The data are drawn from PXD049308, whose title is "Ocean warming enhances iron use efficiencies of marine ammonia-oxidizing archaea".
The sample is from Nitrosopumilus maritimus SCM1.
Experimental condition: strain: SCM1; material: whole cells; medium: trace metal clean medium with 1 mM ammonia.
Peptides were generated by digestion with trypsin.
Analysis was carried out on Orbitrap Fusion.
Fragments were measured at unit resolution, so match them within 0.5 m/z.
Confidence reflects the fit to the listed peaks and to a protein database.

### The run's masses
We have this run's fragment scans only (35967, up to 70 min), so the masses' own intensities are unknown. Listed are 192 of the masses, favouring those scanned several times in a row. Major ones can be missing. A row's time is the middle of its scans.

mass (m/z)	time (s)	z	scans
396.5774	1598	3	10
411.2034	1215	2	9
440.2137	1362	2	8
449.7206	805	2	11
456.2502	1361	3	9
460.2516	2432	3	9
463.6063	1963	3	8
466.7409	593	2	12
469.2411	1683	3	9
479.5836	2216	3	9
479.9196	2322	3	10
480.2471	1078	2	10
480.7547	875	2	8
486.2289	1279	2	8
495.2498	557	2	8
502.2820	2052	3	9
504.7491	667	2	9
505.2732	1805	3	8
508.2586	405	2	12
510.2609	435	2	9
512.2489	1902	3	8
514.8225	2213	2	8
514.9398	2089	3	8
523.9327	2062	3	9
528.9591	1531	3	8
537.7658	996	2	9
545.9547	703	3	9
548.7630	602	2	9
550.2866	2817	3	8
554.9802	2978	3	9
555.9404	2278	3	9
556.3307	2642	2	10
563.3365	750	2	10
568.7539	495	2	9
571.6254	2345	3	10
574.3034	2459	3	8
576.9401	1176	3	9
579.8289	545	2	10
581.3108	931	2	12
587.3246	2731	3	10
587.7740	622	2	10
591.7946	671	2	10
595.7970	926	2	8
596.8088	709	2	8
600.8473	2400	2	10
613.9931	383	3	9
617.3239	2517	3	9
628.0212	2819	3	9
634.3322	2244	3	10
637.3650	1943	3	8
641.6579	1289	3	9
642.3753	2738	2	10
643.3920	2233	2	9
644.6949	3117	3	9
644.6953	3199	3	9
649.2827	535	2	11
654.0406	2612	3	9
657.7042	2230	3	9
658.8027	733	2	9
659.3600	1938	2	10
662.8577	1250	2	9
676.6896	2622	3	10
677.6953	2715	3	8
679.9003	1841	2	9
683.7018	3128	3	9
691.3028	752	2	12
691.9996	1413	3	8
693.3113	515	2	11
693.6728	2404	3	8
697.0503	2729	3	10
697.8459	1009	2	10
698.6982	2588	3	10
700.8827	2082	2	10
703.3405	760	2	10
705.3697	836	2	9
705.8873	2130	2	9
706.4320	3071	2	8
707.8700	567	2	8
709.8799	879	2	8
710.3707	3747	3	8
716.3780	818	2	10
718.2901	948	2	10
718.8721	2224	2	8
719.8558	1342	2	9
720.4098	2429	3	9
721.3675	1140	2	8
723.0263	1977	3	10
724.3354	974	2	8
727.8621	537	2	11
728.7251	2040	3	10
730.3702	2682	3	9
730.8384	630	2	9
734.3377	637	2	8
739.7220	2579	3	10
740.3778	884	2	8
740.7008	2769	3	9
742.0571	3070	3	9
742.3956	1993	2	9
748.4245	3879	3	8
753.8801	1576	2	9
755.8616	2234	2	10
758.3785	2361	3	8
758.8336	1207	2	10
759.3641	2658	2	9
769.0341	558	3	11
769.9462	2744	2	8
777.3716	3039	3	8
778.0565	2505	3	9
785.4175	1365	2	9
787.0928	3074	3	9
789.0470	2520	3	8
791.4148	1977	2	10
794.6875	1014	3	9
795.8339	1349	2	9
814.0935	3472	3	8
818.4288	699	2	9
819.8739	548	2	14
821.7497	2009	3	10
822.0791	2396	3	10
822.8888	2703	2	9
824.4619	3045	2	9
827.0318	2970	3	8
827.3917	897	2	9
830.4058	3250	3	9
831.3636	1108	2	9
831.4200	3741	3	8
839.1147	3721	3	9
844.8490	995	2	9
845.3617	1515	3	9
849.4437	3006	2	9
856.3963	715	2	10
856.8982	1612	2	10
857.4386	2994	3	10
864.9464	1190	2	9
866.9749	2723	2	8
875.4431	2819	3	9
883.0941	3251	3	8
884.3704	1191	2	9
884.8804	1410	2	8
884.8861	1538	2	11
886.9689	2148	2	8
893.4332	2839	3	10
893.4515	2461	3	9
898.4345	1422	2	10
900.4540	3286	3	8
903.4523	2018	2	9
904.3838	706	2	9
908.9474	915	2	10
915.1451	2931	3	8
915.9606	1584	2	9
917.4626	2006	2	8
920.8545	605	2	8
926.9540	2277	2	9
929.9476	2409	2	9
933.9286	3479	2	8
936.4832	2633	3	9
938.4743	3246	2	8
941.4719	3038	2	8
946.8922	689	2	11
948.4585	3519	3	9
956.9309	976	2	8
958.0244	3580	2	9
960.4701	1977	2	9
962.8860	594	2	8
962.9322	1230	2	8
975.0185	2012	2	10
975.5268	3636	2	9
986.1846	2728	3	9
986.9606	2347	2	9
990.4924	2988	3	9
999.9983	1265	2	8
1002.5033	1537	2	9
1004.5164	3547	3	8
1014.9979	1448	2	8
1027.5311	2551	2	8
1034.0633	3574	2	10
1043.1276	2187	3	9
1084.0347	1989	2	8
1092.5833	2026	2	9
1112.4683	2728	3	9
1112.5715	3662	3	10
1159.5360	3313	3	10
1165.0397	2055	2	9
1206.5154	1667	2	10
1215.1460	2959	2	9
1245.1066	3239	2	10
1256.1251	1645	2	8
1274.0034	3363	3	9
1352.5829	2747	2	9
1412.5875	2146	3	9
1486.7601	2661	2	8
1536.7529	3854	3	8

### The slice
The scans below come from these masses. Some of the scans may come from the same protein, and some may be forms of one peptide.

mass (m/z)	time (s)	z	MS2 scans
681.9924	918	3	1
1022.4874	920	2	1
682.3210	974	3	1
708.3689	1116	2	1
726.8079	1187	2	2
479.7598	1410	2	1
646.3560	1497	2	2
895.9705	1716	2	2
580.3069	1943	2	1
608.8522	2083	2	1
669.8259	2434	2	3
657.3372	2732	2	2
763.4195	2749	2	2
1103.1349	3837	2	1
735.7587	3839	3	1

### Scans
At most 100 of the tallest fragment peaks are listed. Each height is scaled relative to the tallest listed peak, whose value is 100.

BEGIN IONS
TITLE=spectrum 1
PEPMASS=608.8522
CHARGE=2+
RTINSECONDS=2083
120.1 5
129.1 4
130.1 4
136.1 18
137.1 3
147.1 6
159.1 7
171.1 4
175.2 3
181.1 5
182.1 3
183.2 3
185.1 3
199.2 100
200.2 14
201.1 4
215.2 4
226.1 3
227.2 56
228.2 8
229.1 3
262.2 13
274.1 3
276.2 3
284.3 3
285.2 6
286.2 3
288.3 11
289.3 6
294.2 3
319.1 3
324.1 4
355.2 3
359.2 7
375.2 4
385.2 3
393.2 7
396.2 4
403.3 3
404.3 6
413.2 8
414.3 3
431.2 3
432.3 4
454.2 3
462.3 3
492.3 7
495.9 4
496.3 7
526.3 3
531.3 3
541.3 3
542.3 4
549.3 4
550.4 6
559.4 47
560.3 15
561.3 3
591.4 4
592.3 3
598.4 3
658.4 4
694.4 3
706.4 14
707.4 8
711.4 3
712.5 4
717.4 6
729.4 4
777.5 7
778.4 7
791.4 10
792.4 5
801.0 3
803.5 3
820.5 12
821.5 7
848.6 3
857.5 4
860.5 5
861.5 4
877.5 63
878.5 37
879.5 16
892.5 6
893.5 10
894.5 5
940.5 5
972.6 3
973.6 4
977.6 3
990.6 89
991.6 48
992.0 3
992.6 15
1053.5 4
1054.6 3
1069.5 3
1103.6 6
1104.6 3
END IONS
Sequence: LIIGNFPSIDK
Confidence: 0.99
Explained peaks:
147.1	y1
262.2	y2
375.2	y3
462.3	y4
559.4	y5
706.4	y6
820.5	y7
877.5	y8
990.6	y9
1103.6	y10
227.2	b2
658.4	b6
129.1	y1-H2O
541.3	y5-H2O
542.3	y5-NH3
803.5	y7-NH3
860.5	y8-NH3
972.6	y9-H2O
973.6	y9-NH3
199.2	a2
120.1	imm(F)
560.3	y5 isotope
707.4	y6 isotope
821.5	y7 isotope
878.5	y8 isotope
991.6	y9 isotope
1104.6	y10 isotope

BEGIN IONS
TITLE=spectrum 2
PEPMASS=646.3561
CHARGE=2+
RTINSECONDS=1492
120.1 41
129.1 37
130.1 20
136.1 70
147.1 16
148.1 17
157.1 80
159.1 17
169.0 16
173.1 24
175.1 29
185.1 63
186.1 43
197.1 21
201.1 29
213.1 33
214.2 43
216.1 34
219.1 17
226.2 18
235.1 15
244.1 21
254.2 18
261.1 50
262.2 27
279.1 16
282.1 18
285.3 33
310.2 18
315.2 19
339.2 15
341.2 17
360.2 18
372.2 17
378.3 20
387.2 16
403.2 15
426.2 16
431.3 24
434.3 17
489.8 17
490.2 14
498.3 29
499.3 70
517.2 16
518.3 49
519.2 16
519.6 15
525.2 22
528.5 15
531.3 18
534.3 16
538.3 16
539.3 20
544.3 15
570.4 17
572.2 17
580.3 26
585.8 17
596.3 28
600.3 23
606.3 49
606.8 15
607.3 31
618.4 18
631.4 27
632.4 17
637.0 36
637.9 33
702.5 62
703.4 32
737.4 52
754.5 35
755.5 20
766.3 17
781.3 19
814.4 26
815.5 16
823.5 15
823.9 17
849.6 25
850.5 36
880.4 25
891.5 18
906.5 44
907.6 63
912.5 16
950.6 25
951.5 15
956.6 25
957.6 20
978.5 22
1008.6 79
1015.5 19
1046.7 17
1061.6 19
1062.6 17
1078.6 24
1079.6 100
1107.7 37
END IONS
Sequence: ALSNGFAISAVGGK
Confidence: 0.99
Explained peaks:
147.1	y1
261.1	y3
360.2	y4
431.3	y5
518.3	y6
631.4	y7
702.5	y8
849.6	y9
906.5	y10
1107.7	y12
185.1	b2
129.1	y1-H2O
254.2	b3-H2O
426.2	b5-NH3
157.1	a2
244.1	a3 or y3-NH3
120.1	imm(F)
519.2	y6 isotope
703.4	y8 isotope

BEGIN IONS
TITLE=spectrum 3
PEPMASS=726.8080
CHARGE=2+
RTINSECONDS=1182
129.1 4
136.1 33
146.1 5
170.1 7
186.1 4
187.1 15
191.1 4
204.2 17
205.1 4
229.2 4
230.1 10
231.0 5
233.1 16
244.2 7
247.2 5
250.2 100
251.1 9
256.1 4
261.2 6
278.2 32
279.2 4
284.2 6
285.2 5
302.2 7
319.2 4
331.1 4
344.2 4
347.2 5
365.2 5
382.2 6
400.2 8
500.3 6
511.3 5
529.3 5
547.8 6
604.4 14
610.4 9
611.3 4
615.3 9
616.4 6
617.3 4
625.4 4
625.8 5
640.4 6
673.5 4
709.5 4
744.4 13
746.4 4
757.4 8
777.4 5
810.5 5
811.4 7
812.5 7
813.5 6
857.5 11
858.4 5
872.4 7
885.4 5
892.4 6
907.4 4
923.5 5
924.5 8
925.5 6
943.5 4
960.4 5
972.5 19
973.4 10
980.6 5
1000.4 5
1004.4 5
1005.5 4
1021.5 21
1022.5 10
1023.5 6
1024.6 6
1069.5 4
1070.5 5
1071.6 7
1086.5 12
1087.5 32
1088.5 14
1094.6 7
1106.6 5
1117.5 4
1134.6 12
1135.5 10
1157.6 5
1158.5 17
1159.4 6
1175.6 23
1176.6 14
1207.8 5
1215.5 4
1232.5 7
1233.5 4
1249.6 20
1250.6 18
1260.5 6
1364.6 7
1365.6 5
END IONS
Sequence: NYSQFHDELDNA
Confidence: 0.99
Explained peaks:
204.2	y2
319.2	y3
960.4	y8
1088.5	y9
1175.6	y10
278.2	b2
365.2	b3
640.4	b5
777.4	b6
892.4	b7
1021.5	b8
1134.6	b9
1249.6	b10
186.1	y2-H2O
187.1	y2-NH3
302.2	y3-NH3
943.5	y8-NH3
1070.5	y9-H2O
1071.6	y9-NH3
1157.6	y10-H2O
1158.5	y10-NH3
261.2	b2-NH3
347.2	b3-H2O
1004.4	b8-NH3
1117.5	b9-NH3
1232.5	b10-NH3
250.2	a2
1106.6	a9
136.1	imm(Y)
1005.5	b8-NH3 isotope
1022.5	b8 isotope
1135.5	b9 isotope
1159.4	y10-NH3 isotope
1176.6	y10 isotope
1233.5	b10-NH3 isotope
1250.6	b10 isotope

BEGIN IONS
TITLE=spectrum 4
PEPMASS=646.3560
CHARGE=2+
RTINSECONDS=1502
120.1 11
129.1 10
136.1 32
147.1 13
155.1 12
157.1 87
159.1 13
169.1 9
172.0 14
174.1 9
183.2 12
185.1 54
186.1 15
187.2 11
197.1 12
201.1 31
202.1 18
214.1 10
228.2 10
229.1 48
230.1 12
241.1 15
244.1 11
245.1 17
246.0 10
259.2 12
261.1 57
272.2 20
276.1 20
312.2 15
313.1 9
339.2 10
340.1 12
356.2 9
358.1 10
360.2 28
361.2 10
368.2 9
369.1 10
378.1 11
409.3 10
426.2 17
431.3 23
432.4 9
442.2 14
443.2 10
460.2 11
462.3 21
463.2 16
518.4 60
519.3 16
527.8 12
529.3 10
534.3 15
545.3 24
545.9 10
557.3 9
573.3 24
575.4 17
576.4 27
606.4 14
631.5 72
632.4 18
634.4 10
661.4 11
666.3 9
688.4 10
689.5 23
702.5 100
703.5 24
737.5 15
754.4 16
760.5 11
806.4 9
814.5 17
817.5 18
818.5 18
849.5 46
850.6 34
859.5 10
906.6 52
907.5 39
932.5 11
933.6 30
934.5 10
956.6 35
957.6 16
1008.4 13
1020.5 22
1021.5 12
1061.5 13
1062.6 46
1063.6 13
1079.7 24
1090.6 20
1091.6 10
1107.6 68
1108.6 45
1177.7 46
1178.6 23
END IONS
The same precursor as scan 2 and at about the same time. Recurring here: that scan's y4, y5, y6, y7, y8, y9, y10 and y12.
Sequence: ALSNGFAISAVGGK
Confidence: 0.99
Explained peaks:
147.1	y1
261.1	y3
360.2	y4
431.3	y5
518.4	y6
631.5	y7
702.5	y8
849.5	y9
906.6	y10
1020.5	y11
1107.6	y12
185.1	b2
272.2	b3
443.2	b5
661.4	b7
932.5	b10
129.1	y1-H2O
1090.6	y12-NH3
368.2	b4-H2O
369.1	b4-NH3
426.2	b5-NH3
573.3	b6-NH3
157.1	a2
244.1	a3 or y3-NH3
120.1	imm(F)
432.4	y5 isotope
519.3	y6 isotope
632.4	y7 isotope
703.5	y8 isotope
1021.5	y11 isotope
1091.6	y12-NH3 isotope
1108.6	y12 isotope

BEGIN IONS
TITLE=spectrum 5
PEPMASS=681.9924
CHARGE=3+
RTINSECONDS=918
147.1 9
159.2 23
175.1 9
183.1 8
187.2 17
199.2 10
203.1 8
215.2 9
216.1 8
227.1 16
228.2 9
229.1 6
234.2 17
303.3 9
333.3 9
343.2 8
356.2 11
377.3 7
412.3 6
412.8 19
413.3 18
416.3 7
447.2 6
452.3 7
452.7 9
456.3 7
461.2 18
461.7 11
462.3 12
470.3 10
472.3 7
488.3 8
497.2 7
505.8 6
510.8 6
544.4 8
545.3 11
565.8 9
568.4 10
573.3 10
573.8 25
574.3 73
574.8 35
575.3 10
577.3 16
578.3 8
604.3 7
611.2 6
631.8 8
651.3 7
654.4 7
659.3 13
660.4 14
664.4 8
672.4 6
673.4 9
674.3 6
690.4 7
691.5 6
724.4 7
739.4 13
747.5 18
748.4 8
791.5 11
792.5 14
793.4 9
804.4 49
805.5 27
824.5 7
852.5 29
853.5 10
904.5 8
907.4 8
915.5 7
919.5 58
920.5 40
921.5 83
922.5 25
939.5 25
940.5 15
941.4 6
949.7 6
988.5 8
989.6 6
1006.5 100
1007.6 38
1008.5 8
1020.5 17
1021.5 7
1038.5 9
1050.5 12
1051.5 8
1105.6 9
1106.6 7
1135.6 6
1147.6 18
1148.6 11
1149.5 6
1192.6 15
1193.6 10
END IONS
Sequence: AGSGSAHNGISVSDGGLDEVSK
Confidence: 0.99
Explained peaks:
147.1	y1
234.2	y2
333.3	y3
462.3	y4
577.3	y5
690.4	y6
747.5	y7
804.4	y8
919.5	y9
1006.5	y10
1105.6	y11
1192.6	y12
568.4	b7
739.4	b9
852.5	b10
939.5	b11
470.3	b11^2
1038.5	b12
672.4	y6-H2O
988.5	y10-H2O
413.3	b6-H2O
664.4	b8-H2O
921.5	b11-H2O
510.8	b12-H2O^2
824.5	a10
578.3	y5 isotope
748.4	y7 isotope
805.5	y8 isotope
853.5	b10 isotope
920.5	y9 isotope
922.5	b11-H2O isotope
940.5	b11 isotope
1007.6	y10 isotope
1106.6	y11 isotope
1193.6	y12 isotope

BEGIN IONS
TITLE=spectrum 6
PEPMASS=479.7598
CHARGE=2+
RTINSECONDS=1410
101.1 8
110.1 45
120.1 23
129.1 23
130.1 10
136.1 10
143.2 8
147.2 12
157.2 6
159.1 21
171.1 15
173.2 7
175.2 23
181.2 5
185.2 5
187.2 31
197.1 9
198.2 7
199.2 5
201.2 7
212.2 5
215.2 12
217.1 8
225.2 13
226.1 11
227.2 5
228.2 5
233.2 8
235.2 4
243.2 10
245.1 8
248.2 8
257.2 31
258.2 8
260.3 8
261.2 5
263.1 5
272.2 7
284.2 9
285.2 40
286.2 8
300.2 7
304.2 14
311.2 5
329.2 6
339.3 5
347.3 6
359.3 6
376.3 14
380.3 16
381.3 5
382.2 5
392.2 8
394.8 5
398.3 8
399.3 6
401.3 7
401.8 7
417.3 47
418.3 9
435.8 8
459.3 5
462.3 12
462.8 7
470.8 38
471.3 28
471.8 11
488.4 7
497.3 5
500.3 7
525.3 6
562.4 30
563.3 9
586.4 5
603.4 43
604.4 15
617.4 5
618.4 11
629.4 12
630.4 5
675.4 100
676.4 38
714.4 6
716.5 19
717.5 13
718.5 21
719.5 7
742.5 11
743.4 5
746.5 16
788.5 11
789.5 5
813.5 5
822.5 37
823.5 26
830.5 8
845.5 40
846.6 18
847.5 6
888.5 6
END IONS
Sequence: QNLWLER
Confidence: 0.99
Explained peaks:
175.2	y1
304.2	y2
417.3	y3
603.4	y4
716.5	y5
830.5	y6
243.2	b2
157.2	y1-H2O
586.4	y4-NH3
813.5	y6-NH3
225.2	b2-H2O
339.3	b3-NH3
525.3	b4-NH3
101.1	a1
215.2	a2
470.8	parent-H2O^2
159.1	imm(W)
418.3	y3 isotope
604.4	y4 isotope

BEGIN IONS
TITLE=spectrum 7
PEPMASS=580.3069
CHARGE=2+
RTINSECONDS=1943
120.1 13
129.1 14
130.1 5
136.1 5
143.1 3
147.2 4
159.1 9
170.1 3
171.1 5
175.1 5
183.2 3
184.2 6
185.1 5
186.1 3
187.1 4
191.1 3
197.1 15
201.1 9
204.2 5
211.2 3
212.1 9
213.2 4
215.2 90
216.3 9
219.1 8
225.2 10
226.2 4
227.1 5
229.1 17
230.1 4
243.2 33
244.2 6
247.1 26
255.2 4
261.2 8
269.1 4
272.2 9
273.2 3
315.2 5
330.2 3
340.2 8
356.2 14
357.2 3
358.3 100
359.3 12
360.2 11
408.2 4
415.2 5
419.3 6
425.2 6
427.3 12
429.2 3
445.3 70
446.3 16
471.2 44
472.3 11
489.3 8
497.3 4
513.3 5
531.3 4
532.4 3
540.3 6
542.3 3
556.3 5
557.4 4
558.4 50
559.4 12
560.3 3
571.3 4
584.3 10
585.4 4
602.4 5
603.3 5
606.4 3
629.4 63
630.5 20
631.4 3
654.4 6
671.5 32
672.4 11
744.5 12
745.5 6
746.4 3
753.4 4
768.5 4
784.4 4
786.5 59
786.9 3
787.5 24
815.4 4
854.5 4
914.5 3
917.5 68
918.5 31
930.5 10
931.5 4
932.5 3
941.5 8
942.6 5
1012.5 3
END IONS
Sequence: EIMDLLSPGGK
Confidence: 0.99
Explained peaks:
147.2	y1
204.2	y2
261.2	y3
358.3	y4
445.3	y5
558.4	y6
671.5	y7
786.5	y8
917.5	y9
243.2	b2
489.3	b4
602.4	b5
129.1	y1-H2O
187.1	y2-NH3
340.2	y4-H2O
427.3	y5-H2O
540.3	y6-H2O
768.5	y8-H2O
225.2	b2-H2O
356.2	b3-H2O
471.2	b4-H2O
584.3	b5-H2O
784.4	b7-H2O
215.2	a2
359.3	y4 isotope
446.3	y5 isotope
472.3	b4-H2O isotope
559.4	y6 isotope
585.4	b5-H2O isotope
672.4	y7 isotope
918.5	y9 isotope

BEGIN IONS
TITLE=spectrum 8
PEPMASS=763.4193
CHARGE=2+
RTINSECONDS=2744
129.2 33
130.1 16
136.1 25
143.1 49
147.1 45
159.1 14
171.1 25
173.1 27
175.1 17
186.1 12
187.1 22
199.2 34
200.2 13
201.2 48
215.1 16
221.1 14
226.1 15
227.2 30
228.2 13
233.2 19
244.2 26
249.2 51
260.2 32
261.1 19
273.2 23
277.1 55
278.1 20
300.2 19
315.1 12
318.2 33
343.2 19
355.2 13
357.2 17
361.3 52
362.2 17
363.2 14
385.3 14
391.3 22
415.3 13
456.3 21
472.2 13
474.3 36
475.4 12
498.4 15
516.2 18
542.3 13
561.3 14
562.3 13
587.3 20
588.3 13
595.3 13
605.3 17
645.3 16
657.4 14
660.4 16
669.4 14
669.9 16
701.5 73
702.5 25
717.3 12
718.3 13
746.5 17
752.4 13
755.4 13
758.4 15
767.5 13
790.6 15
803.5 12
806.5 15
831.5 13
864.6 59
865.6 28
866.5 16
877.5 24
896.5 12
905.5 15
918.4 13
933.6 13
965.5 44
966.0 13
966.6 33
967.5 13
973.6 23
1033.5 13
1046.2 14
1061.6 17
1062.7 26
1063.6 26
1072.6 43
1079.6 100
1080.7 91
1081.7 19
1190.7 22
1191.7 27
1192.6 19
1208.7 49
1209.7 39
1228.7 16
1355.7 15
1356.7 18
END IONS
Sequence: GLFENTYNILTIK
Confidence: 0.99
Explained peaks:
147.1	y1
260.2	y2
361.3	y3
474.3	y4
587.3	y5
701.5	y6
864.6	y7
965.5	y8
1079.6	y9
1208.7	y10
1355.7	y11
171.1	b2
318.2	b3
561.3	b5
129.2	y1-H2O
343.2	y3-H2O
1190.7	y10-H2O
1191.7	y10-NH3
300.2	b3-H2O
645.3	b6-NH3
143.1	a2
136.1	imm(Y)
362.2	y3 isotope
475.4	y4 isotope
702.5	y6 isotope
865.6	y7 isotope
1192.6	y10-NH3 isotope
1209.7	y10 isotope

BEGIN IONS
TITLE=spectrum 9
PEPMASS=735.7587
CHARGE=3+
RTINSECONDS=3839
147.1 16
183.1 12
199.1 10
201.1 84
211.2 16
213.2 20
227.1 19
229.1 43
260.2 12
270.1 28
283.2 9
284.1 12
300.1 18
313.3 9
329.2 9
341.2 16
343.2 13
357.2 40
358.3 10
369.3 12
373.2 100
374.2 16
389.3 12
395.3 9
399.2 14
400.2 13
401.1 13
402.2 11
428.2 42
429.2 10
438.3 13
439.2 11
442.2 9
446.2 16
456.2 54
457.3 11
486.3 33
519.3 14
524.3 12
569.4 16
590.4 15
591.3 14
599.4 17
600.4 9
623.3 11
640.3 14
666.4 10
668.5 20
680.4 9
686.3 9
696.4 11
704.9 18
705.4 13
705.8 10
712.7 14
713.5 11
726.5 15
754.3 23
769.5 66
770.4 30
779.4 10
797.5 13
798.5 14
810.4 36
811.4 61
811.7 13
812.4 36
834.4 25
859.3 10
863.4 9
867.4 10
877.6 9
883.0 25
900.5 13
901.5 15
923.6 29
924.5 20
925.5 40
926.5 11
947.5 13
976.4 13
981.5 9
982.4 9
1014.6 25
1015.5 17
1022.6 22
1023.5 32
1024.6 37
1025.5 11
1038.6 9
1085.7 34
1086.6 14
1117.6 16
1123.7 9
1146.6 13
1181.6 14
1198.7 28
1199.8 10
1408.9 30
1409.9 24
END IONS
Sequence: DIAGVIVEPILANMGLILPEK
Confidence: 0.99
Explained peaks:
147.1	y1
373.2	y3
486.3	y4
599.4	y5
769.5	y7
900.5	y8
1014.6	y9
1085.7	y10
1198.7	y11
1408.9	y13
704.9	y13^2
925.5	y17^2
229.1	b2
300.1	b3
357.2	b4
456.2	b5
569.4	b6
668.5	b7
797.5	b8
211.2	b2-H2O
779.4	b8-H2O
201.1	a2
329.2	a4
358.3	b4 isotope
374.2	y3 isotope
457.3	b5 isotope
770.4	y7 isotope
1015.5	y9 isotope
1086.6	y10 isotope
1199.8	y11 isotope
1409.9	y13 isotope

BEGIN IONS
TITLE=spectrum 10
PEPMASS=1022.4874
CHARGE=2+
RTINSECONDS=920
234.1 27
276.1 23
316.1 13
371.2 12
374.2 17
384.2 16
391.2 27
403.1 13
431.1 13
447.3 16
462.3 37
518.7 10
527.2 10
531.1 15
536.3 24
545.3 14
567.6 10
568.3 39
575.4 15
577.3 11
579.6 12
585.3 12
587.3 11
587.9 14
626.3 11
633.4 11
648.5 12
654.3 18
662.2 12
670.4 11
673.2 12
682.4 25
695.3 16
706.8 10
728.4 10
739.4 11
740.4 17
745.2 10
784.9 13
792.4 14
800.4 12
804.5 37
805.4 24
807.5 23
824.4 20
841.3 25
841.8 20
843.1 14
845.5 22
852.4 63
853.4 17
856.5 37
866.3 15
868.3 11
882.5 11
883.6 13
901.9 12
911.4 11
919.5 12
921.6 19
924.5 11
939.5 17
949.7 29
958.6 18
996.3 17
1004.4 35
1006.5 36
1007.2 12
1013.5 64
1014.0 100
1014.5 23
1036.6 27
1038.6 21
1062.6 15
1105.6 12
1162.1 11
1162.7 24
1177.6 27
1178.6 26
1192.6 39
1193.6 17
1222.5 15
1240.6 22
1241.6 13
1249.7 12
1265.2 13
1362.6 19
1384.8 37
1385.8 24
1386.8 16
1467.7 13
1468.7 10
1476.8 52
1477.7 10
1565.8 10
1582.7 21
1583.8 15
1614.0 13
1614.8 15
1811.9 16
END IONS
The same neutral mass as scan 5, at another charge and at about the same time. Shared peaks include that scan's y2, y4, y5, y8, y9, y10, y11 and y12.
Sequence: AGSGSAHNGISVSDGGLDEVSK
Confidence: 0.99
Explained peaks:
234.1	y2
462.3	y4
577.3	y5
804.5	y8
919.5	y9
1006.5	y10
1105.6	y11
1192.6	y12
1362.6	y14
1476.8	y15
807.5	y16^2
958.6	y20^2
568.3	b7
682.4	b8
739.4	b9
852.4	b10
939.5	b11
1038.6	b12
1240.6	b14
1467.7	b17
1582.7	b18
856.5	b19^2
1811.9	y19-NH3
1222.5	b14-H2O
1565.8	b18-NH3
654.3	a8
824.4	a10
1013.5	parent-H2O^2
805.4	y8 isotope
853.4	b10 isotope
1193.6	y12 isotope
1241.6	b14 isotope
1468.7	b17 isotope
1477.7	y15 isotope
1583.8	b18 isotope

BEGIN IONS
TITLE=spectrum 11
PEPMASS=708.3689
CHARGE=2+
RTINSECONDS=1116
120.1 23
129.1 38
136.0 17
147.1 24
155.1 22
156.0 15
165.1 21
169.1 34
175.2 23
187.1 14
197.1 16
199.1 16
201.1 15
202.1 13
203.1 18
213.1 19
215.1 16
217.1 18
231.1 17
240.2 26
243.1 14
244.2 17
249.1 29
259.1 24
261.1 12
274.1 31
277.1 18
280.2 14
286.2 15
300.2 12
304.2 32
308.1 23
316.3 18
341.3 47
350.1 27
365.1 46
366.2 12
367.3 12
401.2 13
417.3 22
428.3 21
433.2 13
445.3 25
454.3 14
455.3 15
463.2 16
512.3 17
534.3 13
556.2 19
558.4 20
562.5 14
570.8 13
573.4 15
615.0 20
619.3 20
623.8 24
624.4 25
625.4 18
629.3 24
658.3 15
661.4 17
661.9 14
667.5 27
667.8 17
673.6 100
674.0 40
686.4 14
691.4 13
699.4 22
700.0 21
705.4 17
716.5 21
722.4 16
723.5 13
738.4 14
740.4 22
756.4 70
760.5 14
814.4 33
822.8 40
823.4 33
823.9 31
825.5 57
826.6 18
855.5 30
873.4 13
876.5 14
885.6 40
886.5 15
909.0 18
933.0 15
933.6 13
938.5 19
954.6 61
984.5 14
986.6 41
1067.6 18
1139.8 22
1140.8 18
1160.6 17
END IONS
Sequence: EFSNISNINHLK
Confidence: 0.90
Explained peaks:
147.1	y1
624.4	y5
738.4	y6
825.5	y7
938.5	y8
1139.8	y10
277.1	b2
129.1	y1-H2O
259.1	b2-H2O
573.4	b5-H2O
661.4	b6-NH3
249.1	a2
699.4	parent-H2O^2
120.1	imm(F)
826.6	y7 isotope
1140.8	y10 isotope

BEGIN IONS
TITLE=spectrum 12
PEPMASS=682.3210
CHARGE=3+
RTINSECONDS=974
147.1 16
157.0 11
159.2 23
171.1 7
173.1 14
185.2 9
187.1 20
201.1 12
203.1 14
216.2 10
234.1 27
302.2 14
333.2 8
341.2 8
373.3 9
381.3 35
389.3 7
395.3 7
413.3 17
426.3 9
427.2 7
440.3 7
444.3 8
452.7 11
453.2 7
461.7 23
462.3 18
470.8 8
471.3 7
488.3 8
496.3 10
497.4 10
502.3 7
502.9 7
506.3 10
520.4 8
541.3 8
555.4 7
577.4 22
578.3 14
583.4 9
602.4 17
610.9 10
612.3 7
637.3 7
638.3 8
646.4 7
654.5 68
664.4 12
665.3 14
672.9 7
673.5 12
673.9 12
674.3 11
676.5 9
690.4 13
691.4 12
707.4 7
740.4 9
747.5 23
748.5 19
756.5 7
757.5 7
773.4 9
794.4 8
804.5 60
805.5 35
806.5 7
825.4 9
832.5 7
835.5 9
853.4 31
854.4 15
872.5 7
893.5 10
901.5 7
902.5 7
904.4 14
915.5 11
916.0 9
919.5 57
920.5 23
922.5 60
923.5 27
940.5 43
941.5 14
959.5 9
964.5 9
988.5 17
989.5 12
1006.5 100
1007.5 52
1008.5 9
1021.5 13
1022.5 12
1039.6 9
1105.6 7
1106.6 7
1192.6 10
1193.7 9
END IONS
Against scan 10, the neutral mass is about 0.98 Da heavier. Recurring here: scan 10's y2, y4, y5, y8, y9, y10, y11 and y12.
Sequence: AGSGSAHN(+0.98)GISVSDGGLDEVSK
Confidence: 0.90
Explained peaks:
147.1	y1
234.1	y2
333.2	y3
462.3	y4
577.4	y5
690.4	y6
747.5	y7
804.5	y8
919.5	y9
1006.5	y10
1105.6	y11
1192.6	y12
915.5	y19^2
216.2	b3
740.4	b9
853.4	b10
940.5	b11
470.8	b11^2
1039.6	b12
520.4	b12^2
444.3	y4-H2O
901.5	y9-H2O
902.5	y9-NH3
988.5	y10-H2O
672.9	y14-H2O^2
413.3	b6-H2O
665.3	b8-H2O
922.5	b11-H2O
1021.5	b12-H2O
612.3	b14-H2O^2
825.4	a10
676.5	parent-H2O^3
805.5	y8 isotope
854.4	b10 isotope
920.5	y9 isotope
923.5	b11-H2O isotope
941.5	b11 isotope
1007.5	y10 isotope
1193.7	y12 isotope

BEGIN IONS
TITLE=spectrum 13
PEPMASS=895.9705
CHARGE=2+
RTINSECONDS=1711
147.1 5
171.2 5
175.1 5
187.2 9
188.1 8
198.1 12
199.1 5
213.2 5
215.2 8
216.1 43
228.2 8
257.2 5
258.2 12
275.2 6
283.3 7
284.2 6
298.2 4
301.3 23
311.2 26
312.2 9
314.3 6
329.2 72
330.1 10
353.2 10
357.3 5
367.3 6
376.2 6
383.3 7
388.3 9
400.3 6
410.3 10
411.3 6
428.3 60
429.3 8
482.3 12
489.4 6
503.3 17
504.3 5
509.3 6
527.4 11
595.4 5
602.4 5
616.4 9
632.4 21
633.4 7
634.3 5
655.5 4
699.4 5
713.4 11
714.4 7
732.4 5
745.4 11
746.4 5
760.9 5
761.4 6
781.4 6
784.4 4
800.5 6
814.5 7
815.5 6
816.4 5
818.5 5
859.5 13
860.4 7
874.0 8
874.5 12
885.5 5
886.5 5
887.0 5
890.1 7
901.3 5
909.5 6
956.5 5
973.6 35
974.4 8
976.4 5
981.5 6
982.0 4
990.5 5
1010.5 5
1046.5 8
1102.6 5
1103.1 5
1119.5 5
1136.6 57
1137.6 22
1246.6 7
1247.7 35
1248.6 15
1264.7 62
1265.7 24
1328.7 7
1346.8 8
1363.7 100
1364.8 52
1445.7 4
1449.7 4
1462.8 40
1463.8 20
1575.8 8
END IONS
Sequence: NTLVVQYNNIEDLQK
Confidence: 0.99
Explained peaks:
147.1	y1
275.2	y2
388.3	y3
503.3	y4
632.4	y5
745.4	y6
859.5	y7
973.6	y8
1136.6	y9
1264.7	y10
1363.7	y11
1462.8	y12
1575.8	y13
216.1	b2
329.2	b3
428.3	b4
527.4	b5
655.5	b6
818.5	b7
1046.5	b9
257.2	y2-H2O
258.2	y2-NH3
956.5	y8-NH3
1119.5	y9-NH3
1246.6	y10-H2O
1247.7	y10-NH3
1346.8	y11-NH3
1445.7	y12-NH3
198.1	b2-H2O
311.2	b3-H2O
410.3	b4-H2O
509.3	b5-H2O
800.5	b7-H2O
301.3	a3
400.3	a4
887.0	parent-H2O^2
429.3	b4 isotope
504.3	y4 isotope
633.4	y5 isotope
746.4	y6 isotope
860.4	y7 isotope
974.4	y8 isotope
1137.6	y9 isotope
1248.6	y10-NH3 isotope
1265.7	y10 isotope
1364.8	y11 isotope
1463.8	y12 isotope

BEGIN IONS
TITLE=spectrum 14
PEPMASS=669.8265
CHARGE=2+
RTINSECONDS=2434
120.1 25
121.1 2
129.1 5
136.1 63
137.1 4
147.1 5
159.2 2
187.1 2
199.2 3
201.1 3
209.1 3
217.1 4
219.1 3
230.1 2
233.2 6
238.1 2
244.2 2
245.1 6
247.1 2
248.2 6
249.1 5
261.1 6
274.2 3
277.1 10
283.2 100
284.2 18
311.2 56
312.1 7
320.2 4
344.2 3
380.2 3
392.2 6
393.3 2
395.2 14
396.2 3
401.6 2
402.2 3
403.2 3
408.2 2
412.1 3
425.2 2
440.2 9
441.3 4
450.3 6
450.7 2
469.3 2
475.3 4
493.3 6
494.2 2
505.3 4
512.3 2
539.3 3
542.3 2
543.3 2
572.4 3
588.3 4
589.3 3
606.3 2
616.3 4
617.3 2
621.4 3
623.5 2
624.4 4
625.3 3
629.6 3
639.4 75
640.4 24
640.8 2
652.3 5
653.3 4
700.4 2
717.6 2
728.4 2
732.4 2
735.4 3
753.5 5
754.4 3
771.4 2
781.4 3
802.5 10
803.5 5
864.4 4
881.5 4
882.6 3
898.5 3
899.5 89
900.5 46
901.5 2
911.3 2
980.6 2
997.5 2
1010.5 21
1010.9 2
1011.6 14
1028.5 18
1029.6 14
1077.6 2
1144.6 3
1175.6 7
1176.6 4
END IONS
Sequence: YFEPYPFFTK
Confidence: 0.99
Explained peaks:
147.1	y1
248.2	y2
395.2	y3
542.3	y4
639.4	y5
802.5	y6
899.5	y7
1028.5	y8
1175.6	y9
311.2	b2
440.2	b3
700.4	b5
129.1	y1-H2O
230.1	y2-H2O
621.4	y5-H2O
881.5	y7-H2O
1010.5	y8-H2O
283.2	a2
412.1	a3
120.1	imm(F)
396.2	y3 isotope
640.4	y5 isotope
803.5	y6 isotope
900.5	y7 isotope
1029.6	y8 isotope
1176.6	y9 isotope

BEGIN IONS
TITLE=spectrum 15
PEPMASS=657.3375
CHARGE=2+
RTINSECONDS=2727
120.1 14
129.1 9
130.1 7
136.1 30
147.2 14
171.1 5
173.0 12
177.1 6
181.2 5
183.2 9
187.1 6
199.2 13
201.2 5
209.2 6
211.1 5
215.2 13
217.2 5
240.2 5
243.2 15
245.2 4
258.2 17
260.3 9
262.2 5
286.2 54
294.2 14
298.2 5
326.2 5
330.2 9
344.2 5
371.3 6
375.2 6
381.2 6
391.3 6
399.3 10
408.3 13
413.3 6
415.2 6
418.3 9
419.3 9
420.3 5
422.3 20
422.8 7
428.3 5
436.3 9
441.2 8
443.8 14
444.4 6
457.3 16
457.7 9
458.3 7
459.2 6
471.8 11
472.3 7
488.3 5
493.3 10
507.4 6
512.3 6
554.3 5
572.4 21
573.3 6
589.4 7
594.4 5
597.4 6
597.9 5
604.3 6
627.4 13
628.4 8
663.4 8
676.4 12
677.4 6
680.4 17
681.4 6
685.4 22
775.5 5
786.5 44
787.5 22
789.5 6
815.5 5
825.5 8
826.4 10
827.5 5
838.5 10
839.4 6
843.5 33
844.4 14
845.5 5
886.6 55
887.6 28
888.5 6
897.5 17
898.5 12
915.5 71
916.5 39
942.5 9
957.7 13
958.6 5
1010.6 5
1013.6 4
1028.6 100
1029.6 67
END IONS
Sequence: DGIIETLDYFK
Confidence: 0.99
Explained peaks:
147.2	y1
294.2	y2
457.3	y3
572.4	y4
685.4	y5
786.5	y6
915.5	y7
1028.6	y8
173.0	b2
286.2	b3
399.3	b4
129.1	y1-H2O
554.3	y4-H2O
897.5	y7-H2O
1010.6	y8-H2O
381.2	b4-H2O
258.2	a3
371.3	a4
120.1	imm(F)
136.1	imm(Y)
573.3	y4 isotope
787.5	y6 isotope
898.5	y7-H2O isotope
916.5	y7 isotope
1029.6	y8 isotope

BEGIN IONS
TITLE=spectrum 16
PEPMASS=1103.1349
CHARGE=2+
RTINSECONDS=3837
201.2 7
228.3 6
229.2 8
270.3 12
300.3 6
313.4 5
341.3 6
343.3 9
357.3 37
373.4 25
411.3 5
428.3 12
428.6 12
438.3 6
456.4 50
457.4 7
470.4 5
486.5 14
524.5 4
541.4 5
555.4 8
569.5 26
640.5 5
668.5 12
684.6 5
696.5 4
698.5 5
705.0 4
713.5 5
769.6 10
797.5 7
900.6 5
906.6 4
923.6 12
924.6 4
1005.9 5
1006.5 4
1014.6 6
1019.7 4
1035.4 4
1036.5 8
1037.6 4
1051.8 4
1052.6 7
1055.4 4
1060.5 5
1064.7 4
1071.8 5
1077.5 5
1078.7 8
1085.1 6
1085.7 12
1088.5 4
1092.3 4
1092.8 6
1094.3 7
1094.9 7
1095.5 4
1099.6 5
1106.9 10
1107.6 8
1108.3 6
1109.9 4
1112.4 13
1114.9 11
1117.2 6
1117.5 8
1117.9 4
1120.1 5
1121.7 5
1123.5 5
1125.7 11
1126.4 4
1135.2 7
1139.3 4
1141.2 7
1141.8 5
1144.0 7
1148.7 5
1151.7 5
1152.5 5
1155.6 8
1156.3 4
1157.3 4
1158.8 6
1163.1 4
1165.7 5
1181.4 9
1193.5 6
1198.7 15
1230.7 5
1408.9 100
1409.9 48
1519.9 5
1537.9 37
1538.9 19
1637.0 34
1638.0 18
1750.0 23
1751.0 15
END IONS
The same neutral mass as scan 9, at another charge and at about the same time. Shared peaks include scan 9's y4, y7, y8, y9, y10, y11, y13 and y13^2.
Sequence: DIAGVIVEPILANMGLILPEK
Confidence: 0.99
Explained peaks:
373.4	y3
486.5	y4
769.6	y7
900.6	y8
1014.6	y9
1085.7	y10
1198.7	y11
1408.9	y13
705.0	y13^2
1537.9	y14
1637.0	y15
1750.0	y16
229.2	b2
300.3	b3
357.3	b4
456.4	b5
569.5	b6
668.5	b7
797.5	b8
1519.9	y14-H2O
438.3	b5-H2O
201.2	a2
428.3	a5
541.4	a6
640.5	a7
1092.8	a11
1094.3	parent-H2O^2
457.4	b5 isotope
1409.9	y13 isotope
1538.9	y14 isotope
1638.0	y15 isotope
1751.0	y16 isotope

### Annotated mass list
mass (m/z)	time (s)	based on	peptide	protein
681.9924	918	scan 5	AGSGSAHNGISVSDGGLDEVSK	hemL
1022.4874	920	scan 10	AGSGSAHNGISVSDGGLDEVSK	hemL
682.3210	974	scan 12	AGSGSAHN(+0.98)GISVSDGGLDEVSK	hemL
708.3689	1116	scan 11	EFSNISNINHLK	NAD-dependent epimerase/dehydratase (A9A161)
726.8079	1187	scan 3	NYSQFHDELDNA	Metallophosphoesterase (A9A2N5)
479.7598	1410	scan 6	QNLWLER	Metallophosphoesterase (A9A2N5)
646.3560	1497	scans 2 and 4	ALSNGFAISAVGGK	hemL
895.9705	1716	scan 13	NTLVVQYNNIEDLQK	hemL
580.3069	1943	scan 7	EIMDLLSPGGK	hemL
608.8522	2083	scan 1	LIIGNFPSIDK	hemL
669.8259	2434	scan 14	YFEPYPFFTK	hemL
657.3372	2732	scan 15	DGIIETLDYFK	NAD-dependent epimerase/dehydratase (A9A161)
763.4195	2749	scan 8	GLFENTYNILTIK	Metallophosphoesterase (A9A2N5)
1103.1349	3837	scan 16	DIAGVIVEPILANMGLILPEK	hemL
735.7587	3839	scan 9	DIAGVIVEPILANMGLILPEK	hemL

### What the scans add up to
- Scans 1, 2, 4, 5, 7, 9, 10, 12, 13, 14 and 16: 7 peptides of Glutamate-1-semialdehyde 2,1-aminomutase (hemL, A9A1A0). These scans cover residues 24-33, 94-104, 149-185, 192-212, 261-274 and 276-286 of its 424 residues.
- Scans 3, 6 and 8: 3 peptides of Metallophosphoesterase (Nmar_1378, A9A2N5). These scans cover residues 119-125, 205-217 and 241-252 of its 252 residues.
- Scans 11 and 15: 2 peptides of NAD-dependent epimerase/dehydratase (Nmar_0122, A9A161). These scans cover residues 35-46 and 300-310 of its 314 residues.